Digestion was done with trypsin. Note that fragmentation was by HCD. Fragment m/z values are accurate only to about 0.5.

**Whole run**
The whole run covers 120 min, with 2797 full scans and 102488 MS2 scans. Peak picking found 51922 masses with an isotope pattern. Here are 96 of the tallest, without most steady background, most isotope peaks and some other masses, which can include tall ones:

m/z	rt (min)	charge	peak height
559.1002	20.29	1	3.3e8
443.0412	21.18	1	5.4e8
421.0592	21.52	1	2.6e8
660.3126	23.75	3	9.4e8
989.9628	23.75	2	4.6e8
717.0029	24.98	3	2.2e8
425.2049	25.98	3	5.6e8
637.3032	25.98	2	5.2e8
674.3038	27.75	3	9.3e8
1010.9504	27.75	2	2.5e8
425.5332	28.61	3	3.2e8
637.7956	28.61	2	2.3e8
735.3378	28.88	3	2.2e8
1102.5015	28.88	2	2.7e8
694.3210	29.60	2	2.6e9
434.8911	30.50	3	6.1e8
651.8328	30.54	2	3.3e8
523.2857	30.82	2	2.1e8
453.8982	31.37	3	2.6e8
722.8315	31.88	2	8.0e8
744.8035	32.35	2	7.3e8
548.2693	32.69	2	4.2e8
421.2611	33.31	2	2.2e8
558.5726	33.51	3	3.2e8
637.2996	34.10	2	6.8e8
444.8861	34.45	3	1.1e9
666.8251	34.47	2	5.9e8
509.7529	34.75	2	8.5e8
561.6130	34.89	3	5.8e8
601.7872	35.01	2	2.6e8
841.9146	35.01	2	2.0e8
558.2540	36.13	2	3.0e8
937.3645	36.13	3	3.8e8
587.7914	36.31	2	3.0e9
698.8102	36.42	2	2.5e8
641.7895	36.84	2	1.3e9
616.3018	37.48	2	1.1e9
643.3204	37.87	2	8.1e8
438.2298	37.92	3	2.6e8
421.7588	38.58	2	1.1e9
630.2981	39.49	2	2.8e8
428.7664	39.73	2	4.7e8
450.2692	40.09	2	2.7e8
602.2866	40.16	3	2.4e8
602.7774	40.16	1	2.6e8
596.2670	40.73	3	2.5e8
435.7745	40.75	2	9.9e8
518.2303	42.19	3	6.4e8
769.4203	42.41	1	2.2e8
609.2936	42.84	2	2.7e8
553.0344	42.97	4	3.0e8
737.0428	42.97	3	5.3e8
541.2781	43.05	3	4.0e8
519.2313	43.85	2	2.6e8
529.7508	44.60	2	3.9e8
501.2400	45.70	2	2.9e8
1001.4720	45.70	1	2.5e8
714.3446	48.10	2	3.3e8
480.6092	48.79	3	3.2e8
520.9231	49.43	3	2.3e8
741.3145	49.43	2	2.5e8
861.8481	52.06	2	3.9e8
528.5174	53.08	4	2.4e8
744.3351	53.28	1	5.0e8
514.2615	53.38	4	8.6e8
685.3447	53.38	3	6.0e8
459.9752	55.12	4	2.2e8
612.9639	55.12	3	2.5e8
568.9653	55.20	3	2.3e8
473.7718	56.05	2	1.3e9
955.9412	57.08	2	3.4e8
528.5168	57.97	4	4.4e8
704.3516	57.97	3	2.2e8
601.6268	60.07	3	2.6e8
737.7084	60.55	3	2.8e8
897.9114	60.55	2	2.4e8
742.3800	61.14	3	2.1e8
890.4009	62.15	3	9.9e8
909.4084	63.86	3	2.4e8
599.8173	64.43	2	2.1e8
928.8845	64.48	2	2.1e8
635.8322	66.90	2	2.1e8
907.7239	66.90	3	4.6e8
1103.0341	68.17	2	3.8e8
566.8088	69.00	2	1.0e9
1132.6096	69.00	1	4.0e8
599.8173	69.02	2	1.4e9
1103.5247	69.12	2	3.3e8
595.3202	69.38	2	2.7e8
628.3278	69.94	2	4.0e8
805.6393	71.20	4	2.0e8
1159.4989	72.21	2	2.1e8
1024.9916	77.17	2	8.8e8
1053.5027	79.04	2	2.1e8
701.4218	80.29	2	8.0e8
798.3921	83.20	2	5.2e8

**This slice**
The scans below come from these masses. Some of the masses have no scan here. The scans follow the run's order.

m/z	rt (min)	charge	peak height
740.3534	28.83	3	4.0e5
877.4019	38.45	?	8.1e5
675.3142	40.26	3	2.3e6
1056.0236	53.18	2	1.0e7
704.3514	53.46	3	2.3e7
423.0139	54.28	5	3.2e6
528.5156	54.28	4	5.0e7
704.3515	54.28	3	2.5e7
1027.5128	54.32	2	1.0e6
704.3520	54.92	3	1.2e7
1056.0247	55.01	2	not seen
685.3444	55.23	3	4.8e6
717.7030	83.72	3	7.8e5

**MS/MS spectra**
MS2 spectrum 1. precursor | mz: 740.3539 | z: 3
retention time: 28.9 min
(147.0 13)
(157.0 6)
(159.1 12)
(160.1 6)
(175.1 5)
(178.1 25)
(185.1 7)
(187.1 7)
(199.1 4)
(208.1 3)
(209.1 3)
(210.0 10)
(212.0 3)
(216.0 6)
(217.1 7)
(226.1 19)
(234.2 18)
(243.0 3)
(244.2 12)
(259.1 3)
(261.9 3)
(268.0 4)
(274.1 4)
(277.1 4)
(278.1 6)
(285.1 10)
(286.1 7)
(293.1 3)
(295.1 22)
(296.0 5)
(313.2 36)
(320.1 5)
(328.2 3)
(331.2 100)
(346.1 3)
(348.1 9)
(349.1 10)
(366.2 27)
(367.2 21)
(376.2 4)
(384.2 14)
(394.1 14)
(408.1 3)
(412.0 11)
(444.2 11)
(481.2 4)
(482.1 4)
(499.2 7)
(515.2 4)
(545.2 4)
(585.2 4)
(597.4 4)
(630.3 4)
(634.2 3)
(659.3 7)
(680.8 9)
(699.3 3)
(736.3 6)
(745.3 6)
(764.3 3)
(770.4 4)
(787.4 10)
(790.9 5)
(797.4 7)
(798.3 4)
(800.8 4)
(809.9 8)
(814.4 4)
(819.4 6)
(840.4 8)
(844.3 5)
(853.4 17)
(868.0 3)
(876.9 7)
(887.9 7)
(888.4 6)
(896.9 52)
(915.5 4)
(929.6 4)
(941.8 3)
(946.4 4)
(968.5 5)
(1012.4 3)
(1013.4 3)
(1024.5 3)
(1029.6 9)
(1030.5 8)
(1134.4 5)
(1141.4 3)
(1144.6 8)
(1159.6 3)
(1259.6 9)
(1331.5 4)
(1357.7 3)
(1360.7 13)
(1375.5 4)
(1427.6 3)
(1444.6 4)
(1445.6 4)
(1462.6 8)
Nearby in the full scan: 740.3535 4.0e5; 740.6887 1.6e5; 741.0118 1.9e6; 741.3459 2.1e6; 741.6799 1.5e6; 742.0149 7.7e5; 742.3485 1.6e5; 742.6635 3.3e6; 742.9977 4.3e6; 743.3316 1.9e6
Peak labels:
mz,ion
244.2,y2
840.4,y8
968.5,y9
790.9,y15(2+)
819.4,y16(2+)
876.9,y17(2+)
175.1,b2
234.2,b4(2+)
736.3,b7
226.1,y2-H2O
787.4,b15-H2O(2+)
147.0,y1 or a2
Possible peptides:
#1 SSYEDGPSEGLEKPDGQAKPK | 90%

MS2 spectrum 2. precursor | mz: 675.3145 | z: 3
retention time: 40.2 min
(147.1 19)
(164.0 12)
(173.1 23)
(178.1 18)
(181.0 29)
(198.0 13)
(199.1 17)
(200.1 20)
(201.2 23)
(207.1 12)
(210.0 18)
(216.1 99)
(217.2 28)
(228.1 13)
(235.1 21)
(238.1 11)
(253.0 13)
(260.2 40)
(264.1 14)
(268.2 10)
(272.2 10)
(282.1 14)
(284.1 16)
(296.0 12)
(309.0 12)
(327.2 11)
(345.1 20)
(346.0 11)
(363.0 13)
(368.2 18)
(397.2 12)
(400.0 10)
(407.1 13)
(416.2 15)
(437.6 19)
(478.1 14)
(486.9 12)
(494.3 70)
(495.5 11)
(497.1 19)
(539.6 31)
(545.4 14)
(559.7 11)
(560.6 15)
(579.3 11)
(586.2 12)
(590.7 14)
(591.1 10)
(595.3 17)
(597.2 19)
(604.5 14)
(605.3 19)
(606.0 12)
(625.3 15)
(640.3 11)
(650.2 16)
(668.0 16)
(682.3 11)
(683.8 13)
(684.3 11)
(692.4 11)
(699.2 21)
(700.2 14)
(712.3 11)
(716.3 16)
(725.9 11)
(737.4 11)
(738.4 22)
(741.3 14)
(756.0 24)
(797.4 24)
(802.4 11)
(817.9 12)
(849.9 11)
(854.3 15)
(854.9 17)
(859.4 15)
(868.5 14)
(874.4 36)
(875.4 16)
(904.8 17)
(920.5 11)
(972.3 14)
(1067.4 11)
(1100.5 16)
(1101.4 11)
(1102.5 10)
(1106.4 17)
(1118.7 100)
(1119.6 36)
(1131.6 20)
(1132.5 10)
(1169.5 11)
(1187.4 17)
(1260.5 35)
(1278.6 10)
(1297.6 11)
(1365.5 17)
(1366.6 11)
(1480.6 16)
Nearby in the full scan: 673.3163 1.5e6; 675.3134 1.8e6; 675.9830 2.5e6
Peak labels:
mz,ion
147.1,y1
260.2,y2
397.2,y3
494.3,y4
737.4,y6
874.4,y7
1118.7,y9
1278.6,y10
683.8,y11(2+)
1480.6,y12
797.4,y13(2+)
854.3,y14(2+)
904.8,y15(2+)
216.1,b2
605.3,y5-NH3
199.1,b2-NH3 or y3(2+)
495.5,y4+i
875.4,y7+i
1119.6,y9+i
Possible peptides:
#1 SQTNLDSC[Carbamidomethyl]PFHDQPHLK | 99%

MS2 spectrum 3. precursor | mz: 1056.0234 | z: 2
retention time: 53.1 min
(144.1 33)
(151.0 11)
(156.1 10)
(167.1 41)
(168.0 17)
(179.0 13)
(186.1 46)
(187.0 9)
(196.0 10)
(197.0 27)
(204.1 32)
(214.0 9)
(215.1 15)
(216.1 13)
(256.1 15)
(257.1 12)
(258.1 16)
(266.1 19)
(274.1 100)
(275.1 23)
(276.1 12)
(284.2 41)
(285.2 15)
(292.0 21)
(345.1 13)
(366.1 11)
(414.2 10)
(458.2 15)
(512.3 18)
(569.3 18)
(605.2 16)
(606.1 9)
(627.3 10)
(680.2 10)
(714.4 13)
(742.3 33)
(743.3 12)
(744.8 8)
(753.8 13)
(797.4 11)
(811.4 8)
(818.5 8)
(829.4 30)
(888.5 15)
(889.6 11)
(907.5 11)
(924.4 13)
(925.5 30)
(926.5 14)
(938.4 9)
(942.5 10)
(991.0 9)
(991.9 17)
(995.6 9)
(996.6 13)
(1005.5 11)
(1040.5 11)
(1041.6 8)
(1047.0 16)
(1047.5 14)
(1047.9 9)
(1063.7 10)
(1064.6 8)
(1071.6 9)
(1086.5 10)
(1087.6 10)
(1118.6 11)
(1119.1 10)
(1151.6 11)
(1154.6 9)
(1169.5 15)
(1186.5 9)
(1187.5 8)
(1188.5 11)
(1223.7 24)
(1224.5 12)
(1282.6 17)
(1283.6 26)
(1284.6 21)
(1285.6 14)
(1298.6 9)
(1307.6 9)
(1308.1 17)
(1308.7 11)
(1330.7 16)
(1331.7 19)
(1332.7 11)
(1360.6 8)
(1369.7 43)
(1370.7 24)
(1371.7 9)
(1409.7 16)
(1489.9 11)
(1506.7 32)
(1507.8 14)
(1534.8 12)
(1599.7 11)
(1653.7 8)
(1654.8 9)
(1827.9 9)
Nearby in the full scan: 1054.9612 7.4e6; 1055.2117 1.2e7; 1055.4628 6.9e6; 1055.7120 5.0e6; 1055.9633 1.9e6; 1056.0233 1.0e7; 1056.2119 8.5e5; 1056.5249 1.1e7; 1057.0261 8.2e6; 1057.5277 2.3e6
Peak labels:
mz,ion
284.2,y2
512.3,y4
797.4,y6
925.5,y7
1040.5,y8
1169.5,y9
1282.6,y10
1369.7,y11
1506.7,y12
753.8,y12(2+)
1653.7,y13
458.2,b4
605.2,b5
742.3,b6
829.4,b7
942.5,b8
1071.6,b9
1186.5,b10
1599.7,b13
1827.9,b15
266.1,y2-H2O
907.5,y7-H2O
1151.6,y9-H2O
811.4,b7-H2O
924.4,b8-H2O
1409.7,b12-H2O
714.4,a6 or b12(2+)
1047.0,p-H2O(2+)
743.3,b6+i
926.5,y7+i
1041.6,y8+i
1187.5,b10+i
1370.7,y11+i
1507.8,y12+i
1654.8,y13+i
Possible peptides:
#1 LSQEFHSLEDKLD[Carbamidomethyl]LDHK | 35%
#2 LSQEFHSLEDKLDLD[Carbamidomethyl]HK | 20%
#3 LSQEFHSLEDK[Carbamidomethyl]LDLDHK | 15%
Same sequence; the site is what is uncertain.

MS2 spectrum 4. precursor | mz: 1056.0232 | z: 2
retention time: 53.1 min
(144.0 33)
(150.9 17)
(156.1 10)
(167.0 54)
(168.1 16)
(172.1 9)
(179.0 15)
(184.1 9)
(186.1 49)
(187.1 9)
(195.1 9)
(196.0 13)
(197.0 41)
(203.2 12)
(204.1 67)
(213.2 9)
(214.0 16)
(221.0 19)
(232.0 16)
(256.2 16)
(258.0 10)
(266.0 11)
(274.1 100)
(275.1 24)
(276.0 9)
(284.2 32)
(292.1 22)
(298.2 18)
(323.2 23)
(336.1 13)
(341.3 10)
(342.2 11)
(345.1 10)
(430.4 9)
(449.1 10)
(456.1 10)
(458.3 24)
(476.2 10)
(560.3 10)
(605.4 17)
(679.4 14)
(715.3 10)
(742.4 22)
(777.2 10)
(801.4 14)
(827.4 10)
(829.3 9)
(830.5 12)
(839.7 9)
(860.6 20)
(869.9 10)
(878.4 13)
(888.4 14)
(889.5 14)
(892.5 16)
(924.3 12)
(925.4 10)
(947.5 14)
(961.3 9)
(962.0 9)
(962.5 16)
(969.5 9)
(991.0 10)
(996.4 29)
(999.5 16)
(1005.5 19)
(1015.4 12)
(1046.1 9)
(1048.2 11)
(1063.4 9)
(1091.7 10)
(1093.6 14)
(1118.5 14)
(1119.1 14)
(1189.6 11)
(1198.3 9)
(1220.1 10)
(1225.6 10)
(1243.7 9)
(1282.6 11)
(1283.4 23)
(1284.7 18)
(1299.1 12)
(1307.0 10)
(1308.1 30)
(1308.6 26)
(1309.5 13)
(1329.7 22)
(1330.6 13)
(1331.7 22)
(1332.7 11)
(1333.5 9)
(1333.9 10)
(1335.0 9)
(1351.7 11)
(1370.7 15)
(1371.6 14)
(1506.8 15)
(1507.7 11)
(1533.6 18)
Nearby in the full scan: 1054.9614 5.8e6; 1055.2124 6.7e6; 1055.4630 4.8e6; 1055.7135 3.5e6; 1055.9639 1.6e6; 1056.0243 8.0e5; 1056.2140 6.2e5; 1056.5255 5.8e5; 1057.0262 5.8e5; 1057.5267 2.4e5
Peak labels: no ion series assigned
Possible peptides: not identified

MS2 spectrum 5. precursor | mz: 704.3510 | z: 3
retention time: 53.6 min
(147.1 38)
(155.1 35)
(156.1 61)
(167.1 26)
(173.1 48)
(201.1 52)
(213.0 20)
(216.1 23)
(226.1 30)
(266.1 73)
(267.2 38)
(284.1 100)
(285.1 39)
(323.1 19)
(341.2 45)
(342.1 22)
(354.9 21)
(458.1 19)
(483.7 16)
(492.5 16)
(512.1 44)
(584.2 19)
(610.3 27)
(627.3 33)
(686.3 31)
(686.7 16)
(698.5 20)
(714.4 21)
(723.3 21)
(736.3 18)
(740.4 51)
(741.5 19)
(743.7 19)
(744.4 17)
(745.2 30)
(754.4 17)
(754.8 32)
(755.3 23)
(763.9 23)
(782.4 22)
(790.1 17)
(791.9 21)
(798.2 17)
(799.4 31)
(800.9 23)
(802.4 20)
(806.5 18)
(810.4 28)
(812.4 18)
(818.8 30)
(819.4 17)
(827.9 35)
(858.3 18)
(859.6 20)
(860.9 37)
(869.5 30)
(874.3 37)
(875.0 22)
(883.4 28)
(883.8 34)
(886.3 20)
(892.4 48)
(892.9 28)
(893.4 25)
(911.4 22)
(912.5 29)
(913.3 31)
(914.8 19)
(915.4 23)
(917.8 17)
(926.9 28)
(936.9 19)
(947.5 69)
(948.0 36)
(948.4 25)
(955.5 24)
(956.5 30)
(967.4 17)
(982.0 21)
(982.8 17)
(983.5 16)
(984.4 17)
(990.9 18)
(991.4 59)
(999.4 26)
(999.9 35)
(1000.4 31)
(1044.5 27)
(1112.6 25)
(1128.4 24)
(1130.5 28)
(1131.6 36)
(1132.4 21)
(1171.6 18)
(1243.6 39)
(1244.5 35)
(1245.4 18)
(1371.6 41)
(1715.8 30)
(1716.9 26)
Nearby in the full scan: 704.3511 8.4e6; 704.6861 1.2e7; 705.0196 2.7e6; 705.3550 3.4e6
Peak labels:
mz,ion
147.1,y1
284.1,y2
512.1,y4
627.3,y5
740.4,y6
983.5,y8
492.5,y8(2+)
1112.6,y9
827.9,y13(2+)
892.4,y14(2+)
999.9,y16(2+)
201.1,b2
799.4,b6
886.3,b7
1128.4,b9
1243.6,b10
1371.6,b11
686.3,b11(2+)
266.1,y2-H2O
173.1,a2
858.3,a7
458.1,b4 or b11(3+)
610.3,y5-NH3 or b15(3+)
698.5,p-H2O(3+)
741.5,y6+i
1244.5,b10+i
Possible peptides:
#1 LSQEFH[Carbamidomethyl]SLEDKLDLDHK | 70%

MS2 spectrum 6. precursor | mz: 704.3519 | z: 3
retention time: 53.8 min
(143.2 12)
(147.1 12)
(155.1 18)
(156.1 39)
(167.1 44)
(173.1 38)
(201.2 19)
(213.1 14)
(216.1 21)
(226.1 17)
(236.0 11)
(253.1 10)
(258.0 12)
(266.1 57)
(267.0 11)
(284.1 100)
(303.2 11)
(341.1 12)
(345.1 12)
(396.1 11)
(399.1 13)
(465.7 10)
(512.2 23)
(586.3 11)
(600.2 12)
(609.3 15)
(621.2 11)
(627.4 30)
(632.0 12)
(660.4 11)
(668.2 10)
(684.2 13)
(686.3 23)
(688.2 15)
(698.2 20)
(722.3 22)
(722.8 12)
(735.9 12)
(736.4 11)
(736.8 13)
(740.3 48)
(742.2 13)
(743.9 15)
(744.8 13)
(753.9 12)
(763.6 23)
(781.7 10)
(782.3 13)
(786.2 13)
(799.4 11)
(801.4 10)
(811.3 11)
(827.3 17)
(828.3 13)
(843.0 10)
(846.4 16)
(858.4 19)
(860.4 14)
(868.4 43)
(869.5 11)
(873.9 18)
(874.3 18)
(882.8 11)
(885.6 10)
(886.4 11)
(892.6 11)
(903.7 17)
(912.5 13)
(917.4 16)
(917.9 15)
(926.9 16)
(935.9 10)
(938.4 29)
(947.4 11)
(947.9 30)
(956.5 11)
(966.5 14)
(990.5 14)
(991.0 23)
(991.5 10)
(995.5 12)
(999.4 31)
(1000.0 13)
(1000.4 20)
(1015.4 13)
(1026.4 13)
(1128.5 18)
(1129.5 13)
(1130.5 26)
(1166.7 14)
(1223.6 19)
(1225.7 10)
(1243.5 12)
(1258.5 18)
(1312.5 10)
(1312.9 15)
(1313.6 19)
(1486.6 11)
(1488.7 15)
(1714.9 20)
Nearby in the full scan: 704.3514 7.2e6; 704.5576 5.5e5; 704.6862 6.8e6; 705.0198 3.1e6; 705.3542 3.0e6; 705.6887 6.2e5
Peak labels: no ion series assigned
Possible peptides: no reliable match

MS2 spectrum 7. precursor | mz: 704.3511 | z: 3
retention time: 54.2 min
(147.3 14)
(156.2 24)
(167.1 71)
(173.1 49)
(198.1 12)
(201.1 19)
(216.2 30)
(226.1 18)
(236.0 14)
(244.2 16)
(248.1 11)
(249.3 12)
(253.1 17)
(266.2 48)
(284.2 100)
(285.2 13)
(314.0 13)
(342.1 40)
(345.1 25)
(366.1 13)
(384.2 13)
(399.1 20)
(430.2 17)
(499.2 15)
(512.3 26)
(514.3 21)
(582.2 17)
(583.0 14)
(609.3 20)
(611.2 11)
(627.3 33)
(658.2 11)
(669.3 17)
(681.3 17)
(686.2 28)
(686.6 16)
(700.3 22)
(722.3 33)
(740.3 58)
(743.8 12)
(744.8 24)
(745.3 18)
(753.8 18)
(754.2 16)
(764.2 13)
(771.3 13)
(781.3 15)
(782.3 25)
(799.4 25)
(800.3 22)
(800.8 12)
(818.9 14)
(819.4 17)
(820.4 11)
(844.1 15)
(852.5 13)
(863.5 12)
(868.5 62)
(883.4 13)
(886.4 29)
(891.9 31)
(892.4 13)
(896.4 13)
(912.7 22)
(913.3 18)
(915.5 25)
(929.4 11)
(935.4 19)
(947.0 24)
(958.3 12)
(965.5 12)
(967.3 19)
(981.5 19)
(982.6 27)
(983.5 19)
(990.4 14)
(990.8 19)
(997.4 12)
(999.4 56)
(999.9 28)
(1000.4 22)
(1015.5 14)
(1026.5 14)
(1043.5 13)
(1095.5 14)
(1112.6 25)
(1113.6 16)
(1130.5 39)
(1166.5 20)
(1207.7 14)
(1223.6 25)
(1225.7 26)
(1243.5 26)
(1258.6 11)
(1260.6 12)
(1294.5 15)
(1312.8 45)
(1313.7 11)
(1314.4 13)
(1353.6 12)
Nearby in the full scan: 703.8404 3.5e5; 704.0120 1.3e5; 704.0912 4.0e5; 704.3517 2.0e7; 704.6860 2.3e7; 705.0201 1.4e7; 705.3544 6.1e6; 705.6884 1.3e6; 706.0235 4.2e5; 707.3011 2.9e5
Peak labels:
mz,ion
147.3,y1
284.2,y2
399.1,y3
512.3,y4
627.3,y5
740.3,y6
868.5,y7
1112.6,y9
1225.7,y10
1312.8,y11
753.8,y12(2+)
891.9,y14(2+)
201.1,b2
799.4,b6
886.4,b7
1243.5,b10
686.6,b11(2+)
266.2,y2-H2O
609.3,y5-H2O
781.3,b6-H2O
782.3,b6-NH3
981.5,b8-H2O
173.1,a2
999.4,y16(2+) or b8
1113.6,y9+i
1313.7,y11+i
Possible peptides:
#1 LSQEFH[Carbamidomethyl]SLEDKLDLDHK | 85%

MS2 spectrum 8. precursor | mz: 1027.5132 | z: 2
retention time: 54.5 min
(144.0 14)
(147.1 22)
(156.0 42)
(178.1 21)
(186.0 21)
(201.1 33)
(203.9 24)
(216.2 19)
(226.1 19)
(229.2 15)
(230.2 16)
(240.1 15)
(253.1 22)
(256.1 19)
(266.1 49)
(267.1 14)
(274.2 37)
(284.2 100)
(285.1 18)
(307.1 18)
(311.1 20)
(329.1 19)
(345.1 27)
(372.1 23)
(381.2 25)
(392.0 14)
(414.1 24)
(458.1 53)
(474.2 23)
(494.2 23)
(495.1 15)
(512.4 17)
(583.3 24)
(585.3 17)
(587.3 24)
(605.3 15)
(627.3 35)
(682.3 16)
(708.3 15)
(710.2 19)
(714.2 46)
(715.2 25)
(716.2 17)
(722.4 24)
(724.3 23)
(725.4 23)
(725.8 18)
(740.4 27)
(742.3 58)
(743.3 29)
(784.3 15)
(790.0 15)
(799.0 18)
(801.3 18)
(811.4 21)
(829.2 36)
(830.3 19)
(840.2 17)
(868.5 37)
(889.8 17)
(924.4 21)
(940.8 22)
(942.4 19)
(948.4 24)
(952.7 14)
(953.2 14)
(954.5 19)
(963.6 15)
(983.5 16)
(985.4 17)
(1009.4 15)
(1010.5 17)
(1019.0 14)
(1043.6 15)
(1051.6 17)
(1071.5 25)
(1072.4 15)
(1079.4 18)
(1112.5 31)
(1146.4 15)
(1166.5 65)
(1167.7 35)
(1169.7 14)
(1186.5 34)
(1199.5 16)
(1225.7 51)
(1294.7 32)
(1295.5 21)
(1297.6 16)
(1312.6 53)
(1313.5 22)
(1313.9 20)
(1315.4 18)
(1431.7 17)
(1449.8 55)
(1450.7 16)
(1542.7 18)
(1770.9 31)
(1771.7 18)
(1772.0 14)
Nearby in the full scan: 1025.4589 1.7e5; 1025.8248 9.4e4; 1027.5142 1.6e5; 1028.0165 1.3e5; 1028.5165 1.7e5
Relative to scan 7, this peptide measures about 57.02 Da lighter. The peaks in common include scan 7's y1, y2, y5, y6, y7, y9, y10 and y11. Moved by the same mass: that scan's b6 to 742.3, b7 to 829.2, b10 to 1186.5.
Peak labels:
mz,ion
147.1,y1
284.2,y2
627.3,y5
740.4,y6
868.5,y7
983.5,y8
1112.5,y9
1225.7,y10
1312.6,y11
1449.8,y12
799.0,y13(2+)
201.1,b2
329.1,b3
458.1,b4
605.3,b5
742.3,b6
829.2,b7
942.4,b8
1071.5,b9
1186.5,b10
1542.7,b13
1770.9,b15
266.1,y2-H2O
381.2,y3-H2O
494.2,y4-H2O
722.4,y6-H2O
1431.7,y12-H2O
311.1,b3-H2O
587.3,b5-H2O
724.3,b6-H2O
725.4,b6-NH3
811.4,b7-H2O
924.4,b8-H2O
1297.6,b11-NH3
1043.6,a9
743.3,b6+i
830.3,b7+i
1072.4,b9+i
1313.5,y11+i
1450.7,y12+i
Possible peptides:
#1 LSQEFHSLEDKLDLDHK | 99%

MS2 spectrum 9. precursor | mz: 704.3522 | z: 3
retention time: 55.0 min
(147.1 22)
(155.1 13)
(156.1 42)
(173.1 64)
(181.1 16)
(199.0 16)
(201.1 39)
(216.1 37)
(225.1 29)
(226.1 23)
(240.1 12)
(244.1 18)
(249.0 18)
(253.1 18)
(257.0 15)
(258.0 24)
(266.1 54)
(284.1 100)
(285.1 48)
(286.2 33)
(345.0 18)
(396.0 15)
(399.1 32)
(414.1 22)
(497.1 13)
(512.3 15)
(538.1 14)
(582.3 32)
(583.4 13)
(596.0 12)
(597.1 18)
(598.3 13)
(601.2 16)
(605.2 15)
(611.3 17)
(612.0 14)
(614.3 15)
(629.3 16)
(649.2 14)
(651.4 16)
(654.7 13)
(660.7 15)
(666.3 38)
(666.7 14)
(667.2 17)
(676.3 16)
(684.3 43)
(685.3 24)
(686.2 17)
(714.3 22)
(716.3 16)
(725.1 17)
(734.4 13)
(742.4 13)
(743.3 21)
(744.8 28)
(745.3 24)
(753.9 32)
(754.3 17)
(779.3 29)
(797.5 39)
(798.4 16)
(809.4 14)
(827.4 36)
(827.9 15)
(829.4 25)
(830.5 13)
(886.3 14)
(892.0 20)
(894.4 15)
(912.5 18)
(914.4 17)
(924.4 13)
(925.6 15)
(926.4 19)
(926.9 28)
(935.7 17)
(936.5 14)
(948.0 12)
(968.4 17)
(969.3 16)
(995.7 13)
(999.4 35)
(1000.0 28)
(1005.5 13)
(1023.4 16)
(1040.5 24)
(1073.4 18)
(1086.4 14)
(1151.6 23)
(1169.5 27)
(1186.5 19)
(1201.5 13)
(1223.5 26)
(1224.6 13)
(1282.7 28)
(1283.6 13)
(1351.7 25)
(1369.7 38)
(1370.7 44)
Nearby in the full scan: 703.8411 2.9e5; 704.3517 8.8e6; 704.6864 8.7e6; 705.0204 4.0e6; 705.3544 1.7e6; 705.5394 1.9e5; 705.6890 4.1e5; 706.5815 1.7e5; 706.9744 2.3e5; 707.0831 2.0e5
The same precursor as scan 7. A modification may sit on another residue here, which would move the fragments between the two sites. The peaks in common include that scan's b2, y1, y2, y3, y4, y12(2+) and y14(2+).
Peak labels:
mz,ion
147.1,y1
284.1,y2
399.1,y3
512.3,y4
684.3,y5
797.5,y6
925.6,y7
1040.5,y8
1169.5,y9
1282.7,y10
1369.7,y11
753.9,y12(2+)
827.4,y13(2+)
892.0,y14(2+)
999.4,y16(2+)
201.1,b2
742.4,b6
829.4,b7
1186.5,b10
914.4,b15(2+)
266.1,y2-H2O
173.1,a2
666.3,y5-H2O or y16(3+)
714.3,b12(2+) or a6
798.4,y6+i
830.5,b7+i
1283.6,y10+i
Possible peptides:
#1 LSQEFHSLEDKLD[Carbamidomethyl]LDHK | 70%

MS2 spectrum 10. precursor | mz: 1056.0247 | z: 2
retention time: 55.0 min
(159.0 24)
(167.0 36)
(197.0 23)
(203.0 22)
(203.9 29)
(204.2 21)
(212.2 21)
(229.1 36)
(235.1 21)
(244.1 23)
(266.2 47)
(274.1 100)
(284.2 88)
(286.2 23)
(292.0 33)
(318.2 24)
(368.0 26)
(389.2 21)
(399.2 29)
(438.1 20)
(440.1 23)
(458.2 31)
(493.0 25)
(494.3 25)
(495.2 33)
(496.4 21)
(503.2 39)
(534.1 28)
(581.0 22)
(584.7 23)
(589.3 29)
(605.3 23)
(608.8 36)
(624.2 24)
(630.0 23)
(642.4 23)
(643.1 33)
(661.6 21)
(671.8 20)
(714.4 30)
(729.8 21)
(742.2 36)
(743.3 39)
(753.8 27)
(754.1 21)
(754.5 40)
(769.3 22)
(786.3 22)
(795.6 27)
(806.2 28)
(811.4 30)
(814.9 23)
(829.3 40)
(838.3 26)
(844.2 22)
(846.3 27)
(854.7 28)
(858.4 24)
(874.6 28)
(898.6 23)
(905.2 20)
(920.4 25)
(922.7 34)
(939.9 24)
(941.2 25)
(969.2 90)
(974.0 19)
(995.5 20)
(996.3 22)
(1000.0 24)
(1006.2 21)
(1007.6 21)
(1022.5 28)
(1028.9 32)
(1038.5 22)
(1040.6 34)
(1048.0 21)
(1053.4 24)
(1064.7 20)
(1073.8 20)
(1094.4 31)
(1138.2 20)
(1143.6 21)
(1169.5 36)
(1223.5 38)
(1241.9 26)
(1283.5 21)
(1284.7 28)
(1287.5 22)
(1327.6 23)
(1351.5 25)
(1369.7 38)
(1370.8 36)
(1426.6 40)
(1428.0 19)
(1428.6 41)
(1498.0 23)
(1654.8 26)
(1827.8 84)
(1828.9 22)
Peak labels:
mz,ion
284.2,y2
399.2,y3
1040.6,y8
1169.5,y9
1369.7,y11
753.8,y12(2+)
458.2,b4
605.3,b5
742.2,b6
829.3,b7
1827.8,b15
266.2,y2-H2O
494.3,y4-H2O
1022.5,y8-H2O
440.1,b4-H2O
811.4,b7-H2O
1053.4,b9-H2O
714.4,a6 or b12(2+)
1370.8,y11+i
1828.9,b15+i
Possible peptides:
#1 LSQEFHSLEDKLD[Carbamidomethyl]LDHK | 45%
#2 LSQEFHSLED[Carbamidomethyl]KLDLDHK | 15%
#3 LSQEFHSLEDK[Carbamidomethyl]LDLDHK | 10%
Same sequence; the site is what is uncertain.

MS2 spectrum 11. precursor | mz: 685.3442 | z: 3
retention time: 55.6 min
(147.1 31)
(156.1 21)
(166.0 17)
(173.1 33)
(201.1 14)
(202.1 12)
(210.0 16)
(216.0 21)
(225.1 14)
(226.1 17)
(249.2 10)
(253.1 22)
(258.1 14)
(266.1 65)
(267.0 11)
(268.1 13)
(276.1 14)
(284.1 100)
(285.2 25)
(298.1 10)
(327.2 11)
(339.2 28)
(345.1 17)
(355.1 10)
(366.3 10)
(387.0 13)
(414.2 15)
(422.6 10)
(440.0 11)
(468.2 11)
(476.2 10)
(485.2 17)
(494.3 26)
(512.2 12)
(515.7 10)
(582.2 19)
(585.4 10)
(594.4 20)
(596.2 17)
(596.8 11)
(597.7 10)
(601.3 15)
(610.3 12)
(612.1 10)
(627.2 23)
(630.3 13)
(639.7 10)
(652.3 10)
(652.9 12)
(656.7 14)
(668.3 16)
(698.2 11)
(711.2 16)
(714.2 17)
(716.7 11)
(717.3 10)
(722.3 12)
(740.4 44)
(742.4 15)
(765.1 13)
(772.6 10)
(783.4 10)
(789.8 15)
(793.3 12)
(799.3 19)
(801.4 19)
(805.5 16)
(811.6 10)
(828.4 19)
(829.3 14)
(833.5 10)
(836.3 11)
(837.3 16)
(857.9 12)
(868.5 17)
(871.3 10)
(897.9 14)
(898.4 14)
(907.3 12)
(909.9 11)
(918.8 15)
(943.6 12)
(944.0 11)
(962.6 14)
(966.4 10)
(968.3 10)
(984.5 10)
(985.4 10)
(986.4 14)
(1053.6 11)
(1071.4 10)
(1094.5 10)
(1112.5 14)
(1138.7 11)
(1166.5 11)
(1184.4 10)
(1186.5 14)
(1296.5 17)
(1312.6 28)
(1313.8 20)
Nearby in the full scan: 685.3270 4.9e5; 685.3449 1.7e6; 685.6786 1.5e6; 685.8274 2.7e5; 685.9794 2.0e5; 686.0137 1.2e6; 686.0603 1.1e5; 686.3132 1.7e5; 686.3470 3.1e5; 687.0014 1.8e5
Same neutral mass as scan 8, in a different charge state. Recurring here: that scan's b6, b10, y1, y2, y5, y6, y7 and y9.
Peak labels:
mz,ion
147.1,y1
284.1,y2
512.2,y4
627.2,y5
740.4,y6
868.5,y7
1112.5,y9
656.7,y11(2+)
201.1,b2
742.4,b6
1186.5,b10
828.4,b14(2+)
266.1,y2-H2O
494.3,y4-H2O
722.3,y6-H2O
173.1,a2
801.4,a7
Possible peptides:
#1 LSQEFHSLEDKLDLDHK | 99%

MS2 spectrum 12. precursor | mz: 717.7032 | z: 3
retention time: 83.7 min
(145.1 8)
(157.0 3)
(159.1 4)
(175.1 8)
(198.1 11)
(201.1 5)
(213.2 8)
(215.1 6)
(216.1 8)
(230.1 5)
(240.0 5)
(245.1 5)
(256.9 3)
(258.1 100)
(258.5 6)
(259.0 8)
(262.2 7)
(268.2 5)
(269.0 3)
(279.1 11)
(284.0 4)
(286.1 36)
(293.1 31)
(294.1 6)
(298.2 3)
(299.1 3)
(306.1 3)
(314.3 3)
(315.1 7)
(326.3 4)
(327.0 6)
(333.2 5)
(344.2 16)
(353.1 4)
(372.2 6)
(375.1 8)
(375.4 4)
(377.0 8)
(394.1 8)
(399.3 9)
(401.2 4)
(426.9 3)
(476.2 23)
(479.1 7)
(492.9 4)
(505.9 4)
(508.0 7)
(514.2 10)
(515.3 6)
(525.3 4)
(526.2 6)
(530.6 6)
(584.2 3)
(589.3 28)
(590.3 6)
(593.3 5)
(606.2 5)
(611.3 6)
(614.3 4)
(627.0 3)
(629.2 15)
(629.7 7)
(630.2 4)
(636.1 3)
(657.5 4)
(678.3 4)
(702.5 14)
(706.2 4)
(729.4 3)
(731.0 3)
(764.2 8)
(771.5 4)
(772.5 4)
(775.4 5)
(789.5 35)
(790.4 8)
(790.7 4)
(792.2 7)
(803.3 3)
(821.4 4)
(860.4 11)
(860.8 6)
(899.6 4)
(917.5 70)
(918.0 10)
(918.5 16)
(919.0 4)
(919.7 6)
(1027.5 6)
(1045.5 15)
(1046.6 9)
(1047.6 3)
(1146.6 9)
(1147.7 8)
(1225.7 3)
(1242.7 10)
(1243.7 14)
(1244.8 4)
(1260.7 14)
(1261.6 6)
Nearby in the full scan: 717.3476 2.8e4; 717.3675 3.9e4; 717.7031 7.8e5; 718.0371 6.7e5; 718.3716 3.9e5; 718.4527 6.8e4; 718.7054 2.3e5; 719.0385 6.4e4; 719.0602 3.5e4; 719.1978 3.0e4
Peak labels:
mz,ion
175.1,y1
262.2,y2
375.1,y3
476.2,y4
589.3,y5
702.5,y6
789.5,y7
860.4,y8
917.5,y9
1045.5,y10
1146.6,y11
1260.7,y12
286.1,b3
399.3,b4
514.2,b5
629.2,b6
792.2,b7
771.5,y7-H2O
1242.7,y12-H2O
1243.7,y12-NH3
611.3,b6-H2O
258.1,a3
590.3,y5+i
790.4,y7+i
1046.6,y10+i
1147.7,y11+i
1244.8,y12-NH3+i
1261.6,y12+i
Possible peptides:
#1 GDLLDDYVNTQGASLLTLSR | 99%

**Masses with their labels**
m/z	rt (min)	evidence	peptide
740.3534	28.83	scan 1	SSYEDGPSEGLEKPDGQAKPK
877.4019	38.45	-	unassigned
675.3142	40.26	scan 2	SQTNLDSC[Carbamidomethyl]PFHDQPHLK
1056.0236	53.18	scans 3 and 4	LSQEFHSLEDKLD[Carbamidomethyl]LDHK (only a guess)
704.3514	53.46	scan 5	LSQEFH[Carbamidomethyl]SLEDKLDLDHK (uncertain)
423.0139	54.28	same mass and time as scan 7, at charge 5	LSQEFH[Carbamidomethyl]SLEDKLDLDHK
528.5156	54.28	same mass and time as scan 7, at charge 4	LSQEFH[Carbamidomethyl]SLEDKLDLDHK
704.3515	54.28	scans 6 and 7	LSQEFH[Carbamidomethyl]SLEDKLDLDHK
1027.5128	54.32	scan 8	LSQEFHSLEDKLDLDHK
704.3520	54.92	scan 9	LSQEFHSLEDKLD[Carbamidomethyl]LDHK (uncertain)
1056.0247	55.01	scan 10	LSQEFHSLEDKLD[Carbamidomethyl]LDHK (only a guess)
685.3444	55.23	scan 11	LSQEFHSLEDKLDLDHK
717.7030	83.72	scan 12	GDLLDDYVNTQGASLLTLSR